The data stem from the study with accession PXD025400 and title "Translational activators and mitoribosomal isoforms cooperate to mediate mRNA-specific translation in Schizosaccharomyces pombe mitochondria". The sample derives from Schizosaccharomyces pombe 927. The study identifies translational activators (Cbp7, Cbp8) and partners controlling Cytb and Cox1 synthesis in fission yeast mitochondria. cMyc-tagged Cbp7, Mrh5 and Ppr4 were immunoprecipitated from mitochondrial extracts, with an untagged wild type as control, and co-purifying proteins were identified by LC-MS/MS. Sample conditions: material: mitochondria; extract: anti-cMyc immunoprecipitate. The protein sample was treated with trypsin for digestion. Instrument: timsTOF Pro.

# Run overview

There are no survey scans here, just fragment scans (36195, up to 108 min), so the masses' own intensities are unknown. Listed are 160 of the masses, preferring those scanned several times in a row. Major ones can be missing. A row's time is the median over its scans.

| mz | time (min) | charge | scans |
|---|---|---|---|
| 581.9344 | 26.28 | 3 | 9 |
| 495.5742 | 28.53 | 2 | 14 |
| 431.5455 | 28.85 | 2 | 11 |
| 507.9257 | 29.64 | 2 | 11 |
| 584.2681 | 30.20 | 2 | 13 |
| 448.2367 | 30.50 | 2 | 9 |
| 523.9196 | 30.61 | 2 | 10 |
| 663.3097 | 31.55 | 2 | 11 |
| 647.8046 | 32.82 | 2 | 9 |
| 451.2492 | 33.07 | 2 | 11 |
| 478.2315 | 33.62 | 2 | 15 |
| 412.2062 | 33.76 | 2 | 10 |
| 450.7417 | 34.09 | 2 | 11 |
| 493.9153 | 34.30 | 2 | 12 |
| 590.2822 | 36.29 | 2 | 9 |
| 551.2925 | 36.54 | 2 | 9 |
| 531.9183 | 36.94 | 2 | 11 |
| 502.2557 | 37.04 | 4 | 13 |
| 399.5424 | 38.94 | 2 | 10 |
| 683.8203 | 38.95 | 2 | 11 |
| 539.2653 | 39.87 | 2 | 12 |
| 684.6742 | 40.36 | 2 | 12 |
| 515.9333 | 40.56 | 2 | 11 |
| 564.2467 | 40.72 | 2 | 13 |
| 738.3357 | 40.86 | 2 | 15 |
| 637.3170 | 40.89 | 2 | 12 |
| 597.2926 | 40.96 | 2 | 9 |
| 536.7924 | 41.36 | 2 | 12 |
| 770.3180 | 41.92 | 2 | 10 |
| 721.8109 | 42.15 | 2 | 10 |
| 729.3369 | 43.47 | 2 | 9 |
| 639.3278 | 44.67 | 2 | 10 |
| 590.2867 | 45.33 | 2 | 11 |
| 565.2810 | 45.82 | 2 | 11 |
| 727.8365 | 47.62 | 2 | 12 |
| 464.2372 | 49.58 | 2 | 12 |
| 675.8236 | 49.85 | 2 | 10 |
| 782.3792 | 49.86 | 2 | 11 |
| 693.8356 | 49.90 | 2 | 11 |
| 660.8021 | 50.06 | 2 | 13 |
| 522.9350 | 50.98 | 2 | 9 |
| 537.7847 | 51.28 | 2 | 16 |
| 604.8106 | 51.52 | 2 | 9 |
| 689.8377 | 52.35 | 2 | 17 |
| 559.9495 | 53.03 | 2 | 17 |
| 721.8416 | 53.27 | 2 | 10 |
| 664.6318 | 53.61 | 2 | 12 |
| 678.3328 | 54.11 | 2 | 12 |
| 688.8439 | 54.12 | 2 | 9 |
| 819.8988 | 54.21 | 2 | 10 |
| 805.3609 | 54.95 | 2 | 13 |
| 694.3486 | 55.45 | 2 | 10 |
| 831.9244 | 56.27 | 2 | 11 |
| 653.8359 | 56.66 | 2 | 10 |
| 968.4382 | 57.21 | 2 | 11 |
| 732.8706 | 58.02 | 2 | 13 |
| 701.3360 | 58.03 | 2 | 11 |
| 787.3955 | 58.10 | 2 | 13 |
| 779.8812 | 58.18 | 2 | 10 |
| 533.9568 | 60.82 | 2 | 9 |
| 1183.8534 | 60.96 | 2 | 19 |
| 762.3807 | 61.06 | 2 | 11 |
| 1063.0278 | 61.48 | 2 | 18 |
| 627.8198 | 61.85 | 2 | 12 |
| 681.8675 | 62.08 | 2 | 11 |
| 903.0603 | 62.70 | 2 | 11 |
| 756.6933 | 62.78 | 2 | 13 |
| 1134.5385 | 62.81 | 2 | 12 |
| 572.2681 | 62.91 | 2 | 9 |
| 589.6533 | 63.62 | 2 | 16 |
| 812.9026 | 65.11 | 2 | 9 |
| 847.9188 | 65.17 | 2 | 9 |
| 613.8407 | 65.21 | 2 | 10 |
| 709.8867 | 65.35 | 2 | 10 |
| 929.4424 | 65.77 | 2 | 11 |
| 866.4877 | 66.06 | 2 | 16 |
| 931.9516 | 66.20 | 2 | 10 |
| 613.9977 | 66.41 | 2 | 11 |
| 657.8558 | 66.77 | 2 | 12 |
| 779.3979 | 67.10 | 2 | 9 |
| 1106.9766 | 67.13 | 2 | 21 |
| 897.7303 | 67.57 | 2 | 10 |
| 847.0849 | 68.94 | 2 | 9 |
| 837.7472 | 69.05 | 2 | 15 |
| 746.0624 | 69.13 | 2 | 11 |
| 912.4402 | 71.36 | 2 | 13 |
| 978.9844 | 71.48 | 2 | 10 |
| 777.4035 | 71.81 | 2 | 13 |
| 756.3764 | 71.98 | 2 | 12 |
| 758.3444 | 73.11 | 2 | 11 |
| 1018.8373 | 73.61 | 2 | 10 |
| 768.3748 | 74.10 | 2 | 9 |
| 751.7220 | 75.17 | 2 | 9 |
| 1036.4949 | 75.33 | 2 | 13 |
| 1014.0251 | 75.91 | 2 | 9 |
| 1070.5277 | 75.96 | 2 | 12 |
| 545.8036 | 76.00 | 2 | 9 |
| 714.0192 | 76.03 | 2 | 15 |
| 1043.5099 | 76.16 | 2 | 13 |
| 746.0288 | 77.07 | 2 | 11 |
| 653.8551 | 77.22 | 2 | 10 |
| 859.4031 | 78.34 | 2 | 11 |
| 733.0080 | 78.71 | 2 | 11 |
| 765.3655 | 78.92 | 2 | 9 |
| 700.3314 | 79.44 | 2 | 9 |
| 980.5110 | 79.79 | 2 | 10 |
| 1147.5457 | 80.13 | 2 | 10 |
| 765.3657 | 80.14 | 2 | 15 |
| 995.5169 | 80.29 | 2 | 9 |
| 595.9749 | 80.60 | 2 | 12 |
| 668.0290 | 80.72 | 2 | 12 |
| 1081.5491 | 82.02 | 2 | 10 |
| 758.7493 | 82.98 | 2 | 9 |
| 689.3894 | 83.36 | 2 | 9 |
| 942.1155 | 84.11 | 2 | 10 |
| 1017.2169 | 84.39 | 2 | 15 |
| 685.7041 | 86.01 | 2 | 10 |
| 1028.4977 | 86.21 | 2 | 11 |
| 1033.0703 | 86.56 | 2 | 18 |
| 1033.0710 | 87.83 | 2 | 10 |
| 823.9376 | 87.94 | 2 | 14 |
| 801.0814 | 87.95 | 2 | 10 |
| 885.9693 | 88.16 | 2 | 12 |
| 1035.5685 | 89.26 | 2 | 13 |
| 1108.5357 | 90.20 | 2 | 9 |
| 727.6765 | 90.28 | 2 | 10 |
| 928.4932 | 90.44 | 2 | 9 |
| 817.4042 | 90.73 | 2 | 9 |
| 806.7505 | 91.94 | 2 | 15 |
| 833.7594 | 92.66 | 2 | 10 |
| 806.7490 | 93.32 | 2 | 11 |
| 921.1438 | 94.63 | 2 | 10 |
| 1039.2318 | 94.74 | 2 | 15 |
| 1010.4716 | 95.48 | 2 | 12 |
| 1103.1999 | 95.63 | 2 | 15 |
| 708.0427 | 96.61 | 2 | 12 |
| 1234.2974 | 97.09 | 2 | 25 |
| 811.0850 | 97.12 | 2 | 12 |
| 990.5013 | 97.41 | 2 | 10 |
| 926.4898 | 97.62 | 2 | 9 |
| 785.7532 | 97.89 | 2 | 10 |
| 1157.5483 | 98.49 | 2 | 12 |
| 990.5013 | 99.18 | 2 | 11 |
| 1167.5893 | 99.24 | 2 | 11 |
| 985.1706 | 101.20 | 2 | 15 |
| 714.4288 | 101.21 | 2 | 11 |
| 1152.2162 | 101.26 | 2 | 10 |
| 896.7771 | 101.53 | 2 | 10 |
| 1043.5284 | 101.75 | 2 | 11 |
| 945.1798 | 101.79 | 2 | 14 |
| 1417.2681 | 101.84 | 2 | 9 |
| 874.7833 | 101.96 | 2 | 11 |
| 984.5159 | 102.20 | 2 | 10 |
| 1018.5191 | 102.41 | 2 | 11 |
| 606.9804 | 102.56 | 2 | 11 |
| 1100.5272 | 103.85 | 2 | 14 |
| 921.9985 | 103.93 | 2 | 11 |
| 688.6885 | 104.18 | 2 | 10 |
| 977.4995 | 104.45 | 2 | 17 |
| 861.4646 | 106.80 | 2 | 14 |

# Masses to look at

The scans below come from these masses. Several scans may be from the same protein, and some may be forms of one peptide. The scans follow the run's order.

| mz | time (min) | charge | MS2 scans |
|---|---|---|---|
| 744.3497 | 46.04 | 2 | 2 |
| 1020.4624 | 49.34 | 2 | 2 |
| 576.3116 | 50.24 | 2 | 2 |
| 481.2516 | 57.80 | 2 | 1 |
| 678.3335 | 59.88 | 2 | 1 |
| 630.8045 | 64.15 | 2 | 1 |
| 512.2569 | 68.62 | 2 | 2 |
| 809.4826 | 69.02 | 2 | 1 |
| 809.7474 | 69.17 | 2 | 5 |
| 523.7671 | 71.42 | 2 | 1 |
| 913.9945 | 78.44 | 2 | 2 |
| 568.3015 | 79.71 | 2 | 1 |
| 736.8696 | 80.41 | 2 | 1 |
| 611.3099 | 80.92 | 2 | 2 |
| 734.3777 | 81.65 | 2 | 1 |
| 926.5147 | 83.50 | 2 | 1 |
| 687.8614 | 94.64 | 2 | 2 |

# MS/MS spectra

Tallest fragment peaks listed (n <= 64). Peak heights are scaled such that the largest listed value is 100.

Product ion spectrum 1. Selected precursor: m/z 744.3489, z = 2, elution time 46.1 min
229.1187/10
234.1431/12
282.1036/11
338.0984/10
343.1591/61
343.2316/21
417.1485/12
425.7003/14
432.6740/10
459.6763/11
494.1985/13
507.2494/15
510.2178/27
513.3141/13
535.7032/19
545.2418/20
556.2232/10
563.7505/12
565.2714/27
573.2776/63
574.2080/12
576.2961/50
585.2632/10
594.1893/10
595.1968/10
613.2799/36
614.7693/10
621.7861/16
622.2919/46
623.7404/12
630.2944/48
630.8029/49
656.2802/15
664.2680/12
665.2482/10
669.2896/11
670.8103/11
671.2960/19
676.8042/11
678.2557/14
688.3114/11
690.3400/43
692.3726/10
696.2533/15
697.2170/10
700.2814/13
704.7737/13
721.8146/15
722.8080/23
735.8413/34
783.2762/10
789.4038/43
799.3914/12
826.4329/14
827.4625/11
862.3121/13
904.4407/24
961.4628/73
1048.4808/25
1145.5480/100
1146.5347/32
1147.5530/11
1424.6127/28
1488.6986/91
Best match: IDNPSGDVNNDLSK
Est. probability: 99%
Could also be: none
Source protein: Alpha-mannosidase (ams1, Q9UT61)
Peak annotations: 229.12 [b2], 234.14 [y2], 343.16 [b3], 510.22 [b5-17], 573.28 [y11^2], 576.30 [y5], 621.79 [y12-17^2], 630.29 [y12^2], 690.34 [y6], 735.84 [precursor-17^2], 789.40 [y7], 904.44 [y8], 961.46 [y9], 1048.48 [y10], 1145.55 [y11]

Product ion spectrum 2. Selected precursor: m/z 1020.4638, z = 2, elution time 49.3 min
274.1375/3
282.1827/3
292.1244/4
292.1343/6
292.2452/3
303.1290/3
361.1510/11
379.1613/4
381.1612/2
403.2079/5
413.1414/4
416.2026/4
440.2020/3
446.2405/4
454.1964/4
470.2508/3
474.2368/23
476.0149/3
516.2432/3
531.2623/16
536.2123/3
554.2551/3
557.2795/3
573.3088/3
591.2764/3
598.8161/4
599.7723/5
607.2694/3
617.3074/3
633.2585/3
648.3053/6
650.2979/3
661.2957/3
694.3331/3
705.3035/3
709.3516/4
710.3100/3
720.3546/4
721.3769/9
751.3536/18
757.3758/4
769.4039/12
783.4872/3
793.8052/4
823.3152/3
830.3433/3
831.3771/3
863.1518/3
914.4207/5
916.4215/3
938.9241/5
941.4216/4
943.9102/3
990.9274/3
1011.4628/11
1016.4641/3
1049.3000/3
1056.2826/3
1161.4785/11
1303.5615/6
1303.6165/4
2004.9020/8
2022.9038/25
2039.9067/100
Best match: YQSLSSAGSGSTYGYGAGGNR
Est. probability: 99%
Could also be: none
Source protein: Uncharacterized protein PB21E7.11 (SPBPB21E7.11, G2TRR9)
Peak annotations: 292.12 [b2], 303.13 [int. SSAG], 361.15 [b3-18], 379.16 [b3], 403.21 [y4], 474.24 [y5], 531.26 [y6], 648.31 [b6-18], 694.33 [y7], 751.35 [y8], 831.38 [y18^2], 914.42 [y9], 938.92 [y20^2], 1011.46 [precursor-18^2], 1303.56 [y14], 2039.91 [precursor]

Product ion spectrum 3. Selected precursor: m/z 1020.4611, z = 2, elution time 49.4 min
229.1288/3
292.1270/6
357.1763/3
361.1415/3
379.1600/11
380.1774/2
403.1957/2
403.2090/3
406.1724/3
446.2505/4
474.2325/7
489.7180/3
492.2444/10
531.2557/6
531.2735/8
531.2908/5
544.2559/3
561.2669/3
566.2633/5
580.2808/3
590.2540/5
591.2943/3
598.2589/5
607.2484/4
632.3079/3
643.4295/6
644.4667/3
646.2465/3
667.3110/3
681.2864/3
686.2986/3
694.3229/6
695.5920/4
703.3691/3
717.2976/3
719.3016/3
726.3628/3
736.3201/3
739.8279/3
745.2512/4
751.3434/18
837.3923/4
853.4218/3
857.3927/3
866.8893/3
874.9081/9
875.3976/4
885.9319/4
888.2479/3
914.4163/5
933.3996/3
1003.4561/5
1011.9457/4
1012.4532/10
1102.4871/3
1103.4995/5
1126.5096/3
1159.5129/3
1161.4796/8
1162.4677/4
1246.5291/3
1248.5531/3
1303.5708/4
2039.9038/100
The same precursor as scan 2 and at about the same time. Recurring here: scan 2's b3, y4, y5, y6, y7, y8, y9 and y14.
Best match: YQSLSSAGSGSTYGYGAGGNR
Est. probability: 99%
Could also be: none
Source protein: Uncharacterized protein PB21E7.11 (SPBPB21E7.11, G2TRR9)
Peak annotations: 292.13 [b2], 379.16 [b3], 403.21 [y4], 474.23 [y5], 492.24 [b4], 531.26 [y6], 561.27 [b5-18], 694.32 [y7], 751.34 [y8], 874.91 [y19^2], 914.42 [y9], 1011.95 [precursor-17^2], 1102.49 [y11], 1126.51 [b12], 1159.51 [y12], 1246.53 [y13], 1303.57 [y14], 2039.90 [precursor]

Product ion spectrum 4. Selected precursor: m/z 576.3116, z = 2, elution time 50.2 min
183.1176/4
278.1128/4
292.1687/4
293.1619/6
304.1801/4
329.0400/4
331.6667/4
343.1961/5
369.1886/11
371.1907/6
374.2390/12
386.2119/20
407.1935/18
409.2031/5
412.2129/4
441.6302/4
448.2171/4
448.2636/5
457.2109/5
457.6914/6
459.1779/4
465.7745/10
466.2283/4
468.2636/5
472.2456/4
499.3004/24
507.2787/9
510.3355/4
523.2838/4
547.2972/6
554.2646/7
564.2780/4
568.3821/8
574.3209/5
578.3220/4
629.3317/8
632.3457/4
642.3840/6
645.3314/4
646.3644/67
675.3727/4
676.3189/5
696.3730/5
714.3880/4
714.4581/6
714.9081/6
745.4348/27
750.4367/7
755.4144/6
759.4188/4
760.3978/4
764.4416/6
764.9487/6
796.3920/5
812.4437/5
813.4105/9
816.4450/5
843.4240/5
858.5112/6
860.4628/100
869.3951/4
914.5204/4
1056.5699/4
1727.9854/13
Best match: YKDVFLPNR
Est. probability: 99%
Could also be: none
Source protein: Diacylglycerol O-acyltransferase 1 (dga1, O74850)
Peak annotations: 292.17 [b2], 343.20 [int. KDV], 369.19 [y3-17], 386.21 [y3], 407.19 [b3], 499.30 [y4], 629.33 [y5-17], 646.36 [y5], 745.43 [y6], 843.42 [y7-17], 860.46 [y7]

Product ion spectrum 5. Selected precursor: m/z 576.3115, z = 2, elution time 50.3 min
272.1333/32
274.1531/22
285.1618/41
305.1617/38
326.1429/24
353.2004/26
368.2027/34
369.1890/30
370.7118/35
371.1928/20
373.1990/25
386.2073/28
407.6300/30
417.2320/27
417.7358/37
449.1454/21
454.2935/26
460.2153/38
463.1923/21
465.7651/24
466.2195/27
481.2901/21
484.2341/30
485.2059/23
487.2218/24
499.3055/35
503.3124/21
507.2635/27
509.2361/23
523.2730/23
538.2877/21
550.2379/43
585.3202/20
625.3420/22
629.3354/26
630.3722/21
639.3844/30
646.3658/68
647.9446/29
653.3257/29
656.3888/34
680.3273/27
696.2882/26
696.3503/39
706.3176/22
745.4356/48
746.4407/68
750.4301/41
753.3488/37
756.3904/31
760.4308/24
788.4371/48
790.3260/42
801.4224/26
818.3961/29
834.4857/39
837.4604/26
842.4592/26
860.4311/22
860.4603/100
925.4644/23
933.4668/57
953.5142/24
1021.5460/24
The same precursor as scan 4 and at about the same time. Recurring here: that scan's y3, y4, y5, y6 and y7.
Best match: YKDVFLPNR
Est. probability: 99%
Could also be: none
Source protein: Diacylglycerol O-acyltransferase 1 (dga1, O74850)
Peak annotations: 272.13 [y2-17], 274.15 [b2-18], 368.20 [y3-18], 369.19 [y3-17], 386.21 [y3], 481.29 [y4-18], 499.31 [y4], 629.34 [y5-17], 646.37 [y5], 653.33 [b5], 745.44 [y6], 842.46 [y7-18], 860.46 [y7]

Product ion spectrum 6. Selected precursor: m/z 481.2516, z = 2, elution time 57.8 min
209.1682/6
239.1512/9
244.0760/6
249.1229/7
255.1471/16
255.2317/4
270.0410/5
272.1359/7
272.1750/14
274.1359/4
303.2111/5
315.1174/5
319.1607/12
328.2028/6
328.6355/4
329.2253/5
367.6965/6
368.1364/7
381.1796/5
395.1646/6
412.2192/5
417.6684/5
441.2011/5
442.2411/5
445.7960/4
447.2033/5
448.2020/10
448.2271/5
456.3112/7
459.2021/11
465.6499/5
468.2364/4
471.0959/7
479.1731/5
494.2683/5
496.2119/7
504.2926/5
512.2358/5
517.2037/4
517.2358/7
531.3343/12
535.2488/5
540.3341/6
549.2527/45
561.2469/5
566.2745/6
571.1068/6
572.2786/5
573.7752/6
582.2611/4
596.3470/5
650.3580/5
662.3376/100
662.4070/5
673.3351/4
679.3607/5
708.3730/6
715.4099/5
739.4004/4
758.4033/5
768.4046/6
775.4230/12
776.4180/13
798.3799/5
Best match: WILTEDGK
Est. probability: 99%
Could also be: none
Source protein: Large ribosomal subunit protein bL35m (new15, G2TRP2)
Peak annotations: 272.18 [a2], 319.16 [y3], 448.20 [y4], 549.25 [y5], 662.34 [y6], 758.40 [y7-17], 775.42 [y7]

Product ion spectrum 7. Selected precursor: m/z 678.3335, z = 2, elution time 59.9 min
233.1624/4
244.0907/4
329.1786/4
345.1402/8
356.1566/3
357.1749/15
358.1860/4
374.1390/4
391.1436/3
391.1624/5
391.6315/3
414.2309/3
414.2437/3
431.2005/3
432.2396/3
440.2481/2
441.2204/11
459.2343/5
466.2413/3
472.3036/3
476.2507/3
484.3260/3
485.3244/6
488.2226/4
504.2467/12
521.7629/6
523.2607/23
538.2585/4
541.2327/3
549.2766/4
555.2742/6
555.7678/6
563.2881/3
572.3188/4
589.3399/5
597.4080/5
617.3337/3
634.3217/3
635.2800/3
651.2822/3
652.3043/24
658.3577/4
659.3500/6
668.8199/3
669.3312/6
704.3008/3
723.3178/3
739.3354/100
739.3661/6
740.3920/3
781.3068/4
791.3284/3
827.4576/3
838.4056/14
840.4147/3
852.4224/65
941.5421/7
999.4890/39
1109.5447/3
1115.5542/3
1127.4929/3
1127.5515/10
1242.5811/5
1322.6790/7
Best match: LDQFLSEGQYR
Est. probability: 99%
Could also be: none
Source protein: Alpha-mannosidase (ams1, Q9UT61)
Peak annotations: 244.09 [int. DQ], 329.18 [a3], 357.17 [b3], 391.16 [int. DQF], 466.24 [y3], 476.25 [a4], 504.25 [b4], 523.26 [y4], 555.27 [y9-18^2], 555.77 [y9-17^2], 617.33 [b5], 635.28 [y5-17], 652.30 [y5], 669.33 [precursor-18^2], 739.34 [y6], 852.42 [y7], 999.49 [y8], 1109.54 [y9-18], 1127.55 [y9], 1242.58 [y10]

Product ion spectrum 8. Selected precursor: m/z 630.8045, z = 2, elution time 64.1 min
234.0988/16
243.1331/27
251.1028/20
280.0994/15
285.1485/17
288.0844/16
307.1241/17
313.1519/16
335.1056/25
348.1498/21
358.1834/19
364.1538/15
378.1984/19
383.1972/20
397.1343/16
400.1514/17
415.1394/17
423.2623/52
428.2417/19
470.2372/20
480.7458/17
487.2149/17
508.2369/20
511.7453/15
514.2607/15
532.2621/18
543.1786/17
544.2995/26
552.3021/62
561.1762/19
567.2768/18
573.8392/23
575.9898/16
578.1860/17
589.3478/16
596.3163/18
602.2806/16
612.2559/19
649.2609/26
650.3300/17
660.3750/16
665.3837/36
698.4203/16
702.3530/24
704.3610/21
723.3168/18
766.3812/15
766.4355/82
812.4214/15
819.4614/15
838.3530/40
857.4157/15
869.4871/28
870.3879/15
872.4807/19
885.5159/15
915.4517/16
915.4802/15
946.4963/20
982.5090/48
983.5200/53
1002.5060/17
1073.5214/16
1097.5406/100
Best match: YDDTTLEYLK
Est. probability: 99%
Could also be: none
Source protein: Uncharacterized membrane protein C569.06 (SPCC569.06, Q9Y7S5)
Peak annotations: 251.10 [a2], 423.26 [y3], 552.30 [y4], 665.38 [y5], 766.44 [y6], 838.35 [b7], 982.51 [y8], 983.52 [y8 13C], 1097.54 [y9]

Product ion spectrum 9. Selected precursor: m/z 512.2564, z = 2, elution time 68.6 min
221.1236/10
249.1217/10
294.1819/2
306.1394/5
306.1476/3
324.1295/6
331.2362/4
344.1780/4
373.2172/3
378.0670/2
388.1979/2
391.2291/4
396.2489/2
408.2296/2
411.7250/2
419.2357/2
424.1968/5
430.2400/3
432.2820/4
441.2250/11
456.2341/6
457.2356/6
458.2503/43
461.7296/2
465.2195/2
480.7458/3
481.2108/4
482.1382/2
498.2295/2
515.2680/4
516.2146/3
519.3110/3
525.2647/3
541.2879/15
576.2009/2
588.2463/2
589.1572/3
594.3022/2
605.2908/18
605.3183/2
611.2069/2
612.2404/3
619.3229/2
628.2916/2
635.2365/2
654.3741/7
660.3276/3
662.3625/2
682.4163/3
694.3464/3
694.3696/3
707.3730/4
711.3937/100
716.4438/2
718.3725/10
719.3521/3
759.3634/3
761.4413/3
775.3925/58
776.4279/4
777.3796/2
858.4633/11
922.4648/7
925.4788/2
Best match: TFGLM[Oxidation]PWR
Est. probability: 99%
Could also be: none
Source protein: Diacylglycerol O-acyltransferase 1 (dga1, O74850)
Peak annotations: 249.12 [b2], 306.15 [b3], 344.18 [y2-17], 388.20 [y6^2], 419.24 [b4], 441.23 [y3-17], 458.25 [y3], 461.73 [y7^2], 465.22 [int. FGLM[Oxidation]], 541.29 [y4-64], 605.29 [y4], 654.37 [y5-64], 711.39 [y6-64], 718.37 [y5], 775.39 [y6], 858.46 [y7-64], 922.46 [y7]

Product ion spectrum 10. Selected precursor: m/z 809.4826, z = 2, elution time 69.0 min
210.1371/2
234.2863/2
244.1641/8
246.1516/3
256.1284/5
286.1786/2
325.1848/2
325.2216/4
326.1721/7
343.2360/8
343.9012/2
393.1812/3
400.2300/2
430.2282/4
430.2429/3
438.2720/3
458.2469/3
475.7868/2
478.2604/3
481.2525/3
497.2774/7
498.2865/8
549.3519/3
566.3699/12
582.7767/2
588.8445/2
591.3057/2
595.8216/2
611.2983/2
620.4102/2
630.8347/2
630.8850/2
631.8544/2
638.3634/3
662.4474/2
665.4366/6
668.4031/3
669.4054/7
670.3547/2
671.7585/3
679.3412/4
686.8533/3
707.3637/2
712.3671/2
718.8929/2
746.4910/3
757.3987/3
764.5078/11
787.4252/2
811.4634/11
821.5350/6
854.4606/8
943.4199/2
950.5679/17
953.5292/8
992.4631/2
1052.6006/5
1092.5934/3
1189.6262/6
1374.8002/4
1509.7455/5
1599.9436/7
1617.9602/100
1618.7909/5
Best match: KPINIVVGEPIDVPK
Est. probability: 99%
Could also be: none
Source protein: Diacylglycerol O-acyltransferase 1 (dga1, O74850)
Peak annotations: 244.16 [y2], 325.18 [int. PIN], 325.22 [y3-18], 326.17 [int. PID], 343.24 [y3], 438.27 [int. PINI], 475.79 [b9^2], 566.37 [b5], 631.85 [y12-17^2], 638.36 [b12^2], 665.44 [b6], 668.40 [y6], 746.49 [b7-18], 764.51 [b7], 821.54 [b8], 854.46 [y8], 950.57 [b9], 953.53 [y9], 1052.60 [y10], 1374.80 [b13], 1617.96 [precursor]

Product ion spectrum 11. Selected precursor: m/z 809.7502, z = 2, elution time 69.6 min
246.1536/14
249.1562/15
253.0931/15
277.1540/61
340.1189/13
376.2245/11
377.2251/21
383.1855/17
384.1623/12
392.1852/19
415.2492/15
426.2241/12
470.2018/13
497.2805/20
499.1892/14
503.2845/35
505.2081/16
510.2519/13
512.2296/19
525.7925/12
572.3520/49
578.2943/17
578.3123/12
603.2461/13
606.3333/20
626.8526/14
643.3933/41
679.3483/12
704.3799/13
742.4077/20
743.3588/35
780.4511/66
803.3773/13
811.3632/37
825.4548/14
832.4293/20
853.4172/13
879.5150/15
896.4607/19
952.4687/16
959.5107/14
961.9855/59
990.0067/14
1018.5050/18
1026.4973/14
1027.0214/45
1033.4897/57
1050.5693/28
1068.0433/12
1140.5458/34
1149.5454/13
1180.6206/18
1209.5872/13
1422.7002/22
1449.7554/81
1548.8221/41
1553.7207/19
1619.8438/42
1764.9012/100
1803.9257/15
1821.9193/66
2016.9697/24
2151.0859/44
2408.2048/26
Best match: not identified

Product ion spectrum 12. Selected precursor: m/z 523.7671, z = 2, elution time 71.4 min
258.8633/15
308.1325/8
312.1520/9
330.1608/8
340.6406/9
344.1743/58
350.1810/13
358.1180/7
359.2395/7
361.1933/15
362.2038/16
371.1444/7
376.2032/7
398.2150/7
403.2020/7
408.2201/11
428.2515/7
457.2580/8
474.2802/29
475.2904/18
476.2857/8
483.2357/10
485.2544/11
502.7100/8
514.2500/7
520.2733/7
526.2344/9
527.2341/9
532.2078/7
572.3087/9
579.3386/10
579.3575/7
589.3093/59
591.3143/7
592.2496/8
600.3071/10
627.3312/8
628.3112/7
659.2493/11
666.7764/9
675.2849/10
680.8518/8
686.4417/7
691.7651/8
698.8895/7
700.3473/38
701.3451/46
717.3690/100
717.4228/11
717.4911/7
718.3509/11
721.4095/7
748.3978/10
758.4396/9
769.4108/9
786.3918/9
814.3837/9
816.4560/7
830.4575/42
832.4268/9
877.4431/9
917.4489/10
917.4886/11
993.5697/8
Best match: ESLQDLWR
Est. probability: 99%
Could also be: none
Source protein: Alpha-mannosidase (ams1, Q9UT61)
Peak annotations: 312.15 [b3-18], 330.16 [b3], 344.17 [y2-17], 350.18 [y5-18^2], 361.19 [y2], 457.26 [y3-17], 474.28 [y3], 589.31 [y4], 700.35 [y5-17], 717.37 [y5], 830.46 [y6], 917.49 [y7]

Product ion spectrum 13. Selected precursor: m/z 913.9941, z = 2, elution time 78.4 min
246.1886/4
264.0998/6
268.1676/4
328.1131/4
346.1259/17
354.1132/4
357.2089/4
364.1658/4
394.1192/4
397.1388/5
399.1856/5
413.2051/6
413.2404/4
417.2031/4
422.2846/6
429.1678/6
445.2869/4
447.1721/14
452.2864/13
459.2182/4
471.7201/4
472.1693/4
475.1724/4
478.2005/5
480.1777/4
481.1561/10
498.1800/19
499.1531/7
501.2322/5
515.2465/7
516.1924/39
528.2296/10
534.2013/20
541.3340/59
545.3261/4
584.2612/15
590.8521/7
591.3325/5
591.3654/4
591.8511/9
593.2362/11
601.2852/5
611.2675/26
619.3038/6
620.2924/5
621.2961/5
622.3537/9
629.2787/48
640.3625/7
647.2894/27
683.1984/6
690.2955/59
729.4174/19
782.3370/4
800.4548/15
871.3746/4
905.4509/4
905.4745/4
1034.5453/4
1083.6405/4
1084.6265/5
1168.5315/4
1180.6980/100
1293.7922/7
Best match: SEETSIPGIIASTPPISK
Est. probability: 90%
Could also be: none
Source protein: Diacylglycerol O-acyltransferase 1 (dga1, O74850)
Peak annotations: 268.17 [int. IPG], 328.11 [b3-18], 346.13 [b3], 429.17 [b4-18], 447.17 [b4], 452.29 [int. PGIIA], 516.19 [b5-18], 534.20 [b5], 541.33 [y5], 590.85 [y12^2], 629.28 [b6-18], 647.29 [b6], 729.42 [y7], 800.45 [y8], 905.47 [precursor-17^2], 1083.64 [y11], 1180.70 [y12], 1293.79 [y13]

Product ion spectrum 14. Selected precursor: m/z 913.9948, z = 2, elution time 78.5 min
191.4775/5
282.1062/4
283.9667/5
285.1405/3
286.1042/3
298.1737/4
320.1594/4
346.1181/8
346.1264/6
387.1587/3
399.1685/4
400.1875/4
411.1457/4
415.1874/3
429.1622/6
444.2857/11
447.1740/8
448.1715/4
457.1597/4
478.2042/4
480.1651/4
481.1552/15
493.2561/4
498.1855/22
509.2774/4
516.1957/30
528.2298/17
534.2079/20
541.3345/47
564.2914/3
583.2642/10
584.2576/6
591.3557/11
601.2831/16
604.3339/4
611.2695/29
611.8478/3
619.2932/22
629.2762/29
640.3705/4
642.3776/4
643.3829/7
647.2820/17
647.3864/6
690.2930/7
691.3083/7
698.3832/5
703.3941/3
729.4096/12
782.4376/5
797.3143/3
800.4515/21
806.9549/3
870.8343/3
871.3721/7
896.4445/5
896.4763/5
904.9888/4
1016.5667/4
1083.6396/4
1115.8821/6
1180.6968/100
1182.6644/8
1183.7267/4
Same precursor as scan 13 and at about the same time. Shared peaks include scan 13's b4, b5, b6, y5, y7, y8, y11 and y12.
Best match: SEETSIPGIIASTPPISK
Est. probability: 99%
Could also be: none
Source protein: Diacylglycerol O-acyltransferase 1 (dga1, O74850)
Peak annotations: 298.17 [int. SIP], 346.13 [b3], 429.16 [b4-18], 444.29 [y4], 447.17 [b4], 516.20 [b5-18], 534.21 [b5], 541.33 [y5], 619.29 [a6], 629.28 [b6-18], 642.38 [y6], 647.28 [b6], 647.39 [y13^2], 729.41 [y7], 782.44 [y8-18], 800.45 [y8], 896.44 [b9-18], 904.99 [precursor-18^2], 1083.64 [y11], 1180.70 [y12]

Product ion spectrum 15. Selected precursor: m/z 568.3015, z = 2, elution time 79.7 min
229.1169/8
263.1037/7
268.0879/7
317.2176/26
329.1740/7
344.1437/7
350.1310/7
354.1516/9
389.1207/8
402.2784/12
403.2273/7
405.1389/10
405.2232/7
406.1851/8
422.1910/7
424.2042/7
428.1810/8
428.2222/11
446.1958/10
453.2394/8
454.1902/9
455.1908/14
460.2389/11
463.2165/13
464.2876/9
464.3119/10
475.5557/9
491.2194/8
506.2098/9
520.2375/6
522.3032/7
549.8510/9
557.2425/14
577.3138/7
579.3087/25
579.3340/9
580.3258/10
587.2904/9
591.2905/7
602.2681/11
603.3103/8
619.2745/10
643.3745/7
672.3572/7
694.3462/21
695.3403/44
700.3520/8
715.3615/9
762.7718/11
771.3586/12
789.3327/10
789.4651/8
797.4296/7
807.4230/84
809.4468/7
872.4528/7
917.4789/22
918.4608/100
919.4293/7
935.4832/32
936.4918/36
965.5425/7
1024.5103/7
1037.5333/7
Best match: SLQLDDFLGK
Est. probability: 99%
Could also be: none
Source protein: Uncharacterized membrane protein C569.06 (SPCC569.06, Q9Y7S5)
Peak annotations: 317.22 [y3], 344.14 [int. LDD], 464.29 [y4], 579.31 [y5], 694.35 [y6], 807.42 [y7], 917.48 [y8-18], 918.46 [y8-17], 935.48 [y8], 936.49 [y8 13C]

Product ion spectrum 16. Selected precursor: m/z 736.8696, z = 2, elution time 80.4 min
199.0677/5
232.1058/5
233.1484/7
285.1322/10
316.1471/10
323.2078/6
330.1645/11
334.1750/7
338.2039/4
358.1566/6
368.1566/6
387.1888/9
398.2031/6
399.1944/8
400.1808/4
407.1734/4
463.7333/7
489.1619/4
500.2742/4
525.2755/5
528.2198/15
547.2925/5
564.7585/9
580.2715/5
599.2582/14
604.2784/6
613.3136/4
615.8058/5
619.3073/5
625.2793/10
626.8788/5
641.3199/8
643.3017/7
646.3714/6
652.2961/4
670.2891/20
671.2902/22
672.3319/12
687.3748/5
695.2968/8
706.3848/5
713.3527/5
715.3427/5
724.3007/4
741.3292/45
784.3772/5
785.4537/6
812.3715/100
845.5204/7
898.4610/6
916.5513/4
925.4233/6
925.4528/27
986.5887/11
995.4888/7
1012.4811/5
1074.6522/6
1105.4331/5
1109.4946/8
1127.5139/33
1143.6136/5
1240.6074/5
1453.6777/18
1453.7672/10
Best match: FHQDAAAALSDITI
Est. probability: 99%
Could also be: none
Source protein: Meiotically up-regulated gene 64 protein (mug64, Q10253)
Peak annotations: 233.15 [y2], 285.13 [b2], 330.16 [int. DIT], 387.19 [int. ALSD], 528.22 [b4], 599.26 [b5], 652.30 [b6-18], 670.29 [b6], 724.30 [b7-17], 741.33 [b7], 784.38 [a8], 785.45 [y8-18], 812.37 [b8], 925.45 [b9], 1012.48 [b10], 1109.49 [b11-18], 1127.51 [b11], 1240.61 [b12]

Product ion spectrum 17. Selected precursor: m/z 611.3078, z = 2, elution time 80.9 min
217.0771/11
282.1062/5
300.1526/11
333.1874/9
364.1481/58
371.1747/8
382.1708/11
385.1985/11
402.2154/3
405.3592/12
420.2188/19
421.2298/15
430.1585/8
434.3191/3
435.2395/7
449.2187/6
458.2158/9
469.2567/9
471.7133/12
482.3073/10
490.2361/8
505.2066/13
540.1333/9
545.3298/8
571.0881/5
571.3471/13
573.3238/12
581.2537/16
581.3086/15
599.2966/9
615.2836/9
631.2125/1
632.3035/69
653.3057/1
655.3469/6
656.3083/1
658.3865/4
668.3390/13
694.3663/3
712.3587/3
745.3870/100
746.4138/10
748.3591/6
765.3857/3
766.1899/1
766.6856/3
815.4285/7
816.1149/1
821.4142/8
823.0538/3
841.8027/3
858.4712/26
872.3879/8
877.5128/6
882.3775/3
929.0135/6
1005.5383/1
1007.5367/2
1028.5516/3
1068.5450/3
Best match: TDFILPDSWK
Est. probability: 99%
Could also be: none
Source protein: Alpha-mannosidase (ams1, Q9UT61)
Peak annotations: 333.19 [y2], 364.15 [b3], 402.22 [y3-18], 420.22 [y3], 421.23 [y7-17^2], 632.30 [y5], 745.39 [y6], 858.47 [y7], 1005.54 [y8]

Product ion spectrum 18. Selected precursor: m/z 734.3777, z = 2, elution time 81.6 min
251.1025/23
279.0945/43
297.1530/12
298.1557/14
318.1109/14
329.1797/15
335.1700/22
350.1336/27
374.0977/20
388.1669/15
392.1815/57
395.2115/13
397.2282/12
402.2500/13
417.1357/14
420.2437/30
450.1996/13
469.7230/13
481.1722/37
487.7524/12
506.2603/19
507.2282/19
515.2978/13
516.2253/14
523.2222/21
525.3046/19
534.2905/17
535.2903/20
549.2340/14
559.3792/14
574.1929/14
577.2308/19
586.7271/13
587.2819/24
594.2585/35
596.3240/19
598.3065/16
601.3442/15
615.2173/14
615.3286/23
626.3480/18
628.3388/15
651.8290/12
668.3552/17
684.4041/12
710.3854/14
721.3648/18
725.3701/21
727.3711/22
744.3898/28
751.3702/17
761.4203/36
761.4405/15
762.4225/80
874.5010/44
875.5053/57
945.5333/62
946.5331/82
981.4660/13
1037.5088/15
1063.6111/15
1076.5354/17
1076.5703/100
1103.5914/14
Best match: DYLMALNINSVSK
Est. probability: 99%
Could also be: none
Source protein: Diacylglycerol O-acyltransferase 1 (dga1, O74850)
Peak annotations: 251.10 [a2], 279.09 [b2], 392.18 [b3], 420.24 [y4], 523.22 [b4], 534.29 [y5], 594.26 [b5], 668.36 [y12-17^2], 725.37 [precursor-18^2], 744.39 [y7-17], 761.42 [y7], 874.50 [y8], 945.53 [y9], 1076.57 [y10]

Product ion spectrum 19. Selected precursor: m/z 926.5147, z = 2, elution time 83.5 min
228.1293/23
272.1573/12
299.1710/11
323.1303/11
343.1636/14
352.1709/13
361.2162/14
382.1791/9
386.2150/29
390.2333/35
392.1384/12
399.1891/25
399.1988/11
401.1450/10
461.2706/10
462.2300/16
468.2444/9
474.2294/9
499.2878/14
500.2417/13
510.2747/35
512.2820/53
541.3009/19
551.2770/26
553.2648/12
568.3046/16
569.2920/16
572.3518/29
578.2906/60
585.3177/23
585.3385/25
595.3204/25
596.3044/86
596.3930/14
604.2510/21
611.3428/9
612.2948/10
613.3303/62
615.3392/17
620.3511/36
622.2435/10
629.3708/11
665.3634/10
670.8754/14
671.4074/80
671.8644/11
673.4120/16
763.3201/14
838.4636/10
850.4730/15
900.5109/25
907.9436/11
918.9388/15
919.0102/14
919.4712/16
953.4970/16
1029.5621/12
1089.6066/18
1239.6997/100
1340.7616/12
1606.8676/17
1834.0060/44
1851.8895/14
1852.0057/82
Best match: NLGNLTPLEQTPLASVGK
Est. probability: 90%
Could also be: none
Source protein: Meiotically up-regulated gene 64 protein (mug64, Q10253)
Peak annotations: 390.23 [y4], 399.20 [b4], 461.27 [y5], 468.24 [int. PLEQ], 512.28 [b5], 569.29 [int. PLEQT], 585.34 [a6], 595.32 [b6-18], 596.30 [b6-17], 611.34 [y12-18^2], 613.33 [b6], 620.35 [y12^2], 670.88 [y13^2], 671.41 [y7], 900.51 [y9], 1029.56 [y10], 1239.70 [y12], 1340.76 [y13], 1606.87 [y16-18], 1852.01 [precursor]

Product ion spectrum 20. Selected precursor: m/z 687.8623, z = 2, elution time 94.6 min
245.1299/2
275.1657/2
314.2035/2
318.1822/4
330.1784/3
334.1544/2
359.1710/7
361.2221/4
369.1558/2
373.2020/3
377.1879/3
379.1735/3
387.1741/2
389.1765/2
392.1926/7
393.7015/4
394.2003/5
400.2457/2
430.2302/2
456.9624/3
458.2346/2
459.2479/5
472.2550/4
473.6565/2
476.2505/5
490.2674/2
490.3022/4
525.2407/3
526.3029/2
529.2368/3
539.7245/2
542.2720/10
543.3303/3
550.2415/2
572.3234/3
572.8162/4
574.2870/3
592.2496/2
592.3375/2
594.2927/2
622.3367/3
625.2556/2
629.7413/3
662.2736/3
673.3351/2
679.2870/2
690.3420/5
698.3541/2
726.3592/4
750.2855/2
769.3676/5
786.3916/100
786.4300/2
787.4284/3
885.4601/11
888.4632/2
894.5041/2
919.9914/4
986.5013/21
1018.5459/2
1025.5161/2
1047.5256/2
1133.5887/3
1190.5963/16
Best match: IAGFTVPFFYGR
Est. probability: 99%
Could also be: none
Source protein: Diacylglycerol O-acyltransferase 1 (dga1, O74850)
Peak annotations: 245.13 [int. PF], 393.70 [y6^2], 472.26 [b5-18], 490.27 [b5], 525.24 [y4-17], 542.27 [y4], 769.37 [y6-17], 786.39 [y6], 885.46 [y7], 986.50 [y8], 1133.59 [y9], 1190.60 [y10]

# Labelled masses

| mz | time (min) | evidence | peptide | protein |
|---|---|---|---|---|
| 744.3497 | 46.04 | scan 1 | IDNPSGDVNNDLSK | ams1 |
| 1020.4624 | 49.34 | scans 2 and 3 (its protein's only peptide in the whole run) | YQSLSSAGSGSTYGYGAGGNR | SPBPB21E7.11 (rests on one peptide) |
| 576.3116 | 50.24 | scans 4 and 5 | YKDVFLPNR | dga1 |
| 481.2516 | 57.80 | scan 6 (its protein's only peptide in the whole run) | WILTEDGK | new15 (rests on one peptide) |
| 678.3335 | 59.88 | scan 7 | LDQFLSEGQYR | ams1 |
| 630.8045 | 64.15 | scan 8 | YDDTTLEYLK | SPCC569.06 |
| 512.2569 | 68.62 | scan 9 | TFGLM[Oxidation]PWR | dga1 |
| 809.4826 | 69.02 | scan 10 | KPINIVVGEPIDVPK | dga1 |
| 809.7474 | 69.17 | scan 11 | unknown | - |
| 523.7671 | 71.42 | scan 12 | ESLQDLWR | ams1 |
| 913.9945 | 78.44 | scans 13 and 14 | SEETSIPGIIASTPPISK | dga1 |
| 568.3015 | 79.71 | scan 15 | SLQLDDFLGK | SPCC569.06 |
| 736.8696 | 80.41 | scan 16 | FHQDAAAALSDITI | mug64 |
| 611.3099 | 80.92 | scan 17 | TDFILPDSWK | ams1 |
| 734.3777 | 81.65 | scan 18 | DYLMALNINSVSK | dga1 |
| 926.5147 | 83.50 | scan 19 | NLGNLTPLEQTPLASVGK | mug64 |
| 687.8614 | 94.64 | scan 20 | IAGFTVPFFYGR | dga1 |

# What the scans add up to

- Scans 1, 7, 12 and 17: 4 peptides of Alpha-mannosidase (ams1, Q9UT61). These scans cover residues 24-34, 47-60, 151-160 and 600-607 of its 1077 residues.
- Scans 4, 5, 9, 10, 13, 14, 18 and 20: 6 peptides of Diacylglycerol O-acyltransferase 1 (dga1, O74850). These scans cover residues 2-19, 164-176, 263-274, 280-302 and 329-337 of its 345 residues.
- Scans 8 and 15: 2 peptides of Uncharacterized membrane protein C569.06 (SPCC569.06, Q9Y7S5). These scans cover residues 421-430 and 457-466 of its 478 residues.
- Scans 16 and 19: 2 peptides of Meiotically up-regulated gene 64 protein (mug64, Q10253). These scans cover residues 99-116 and 273-286 of its 286 residues.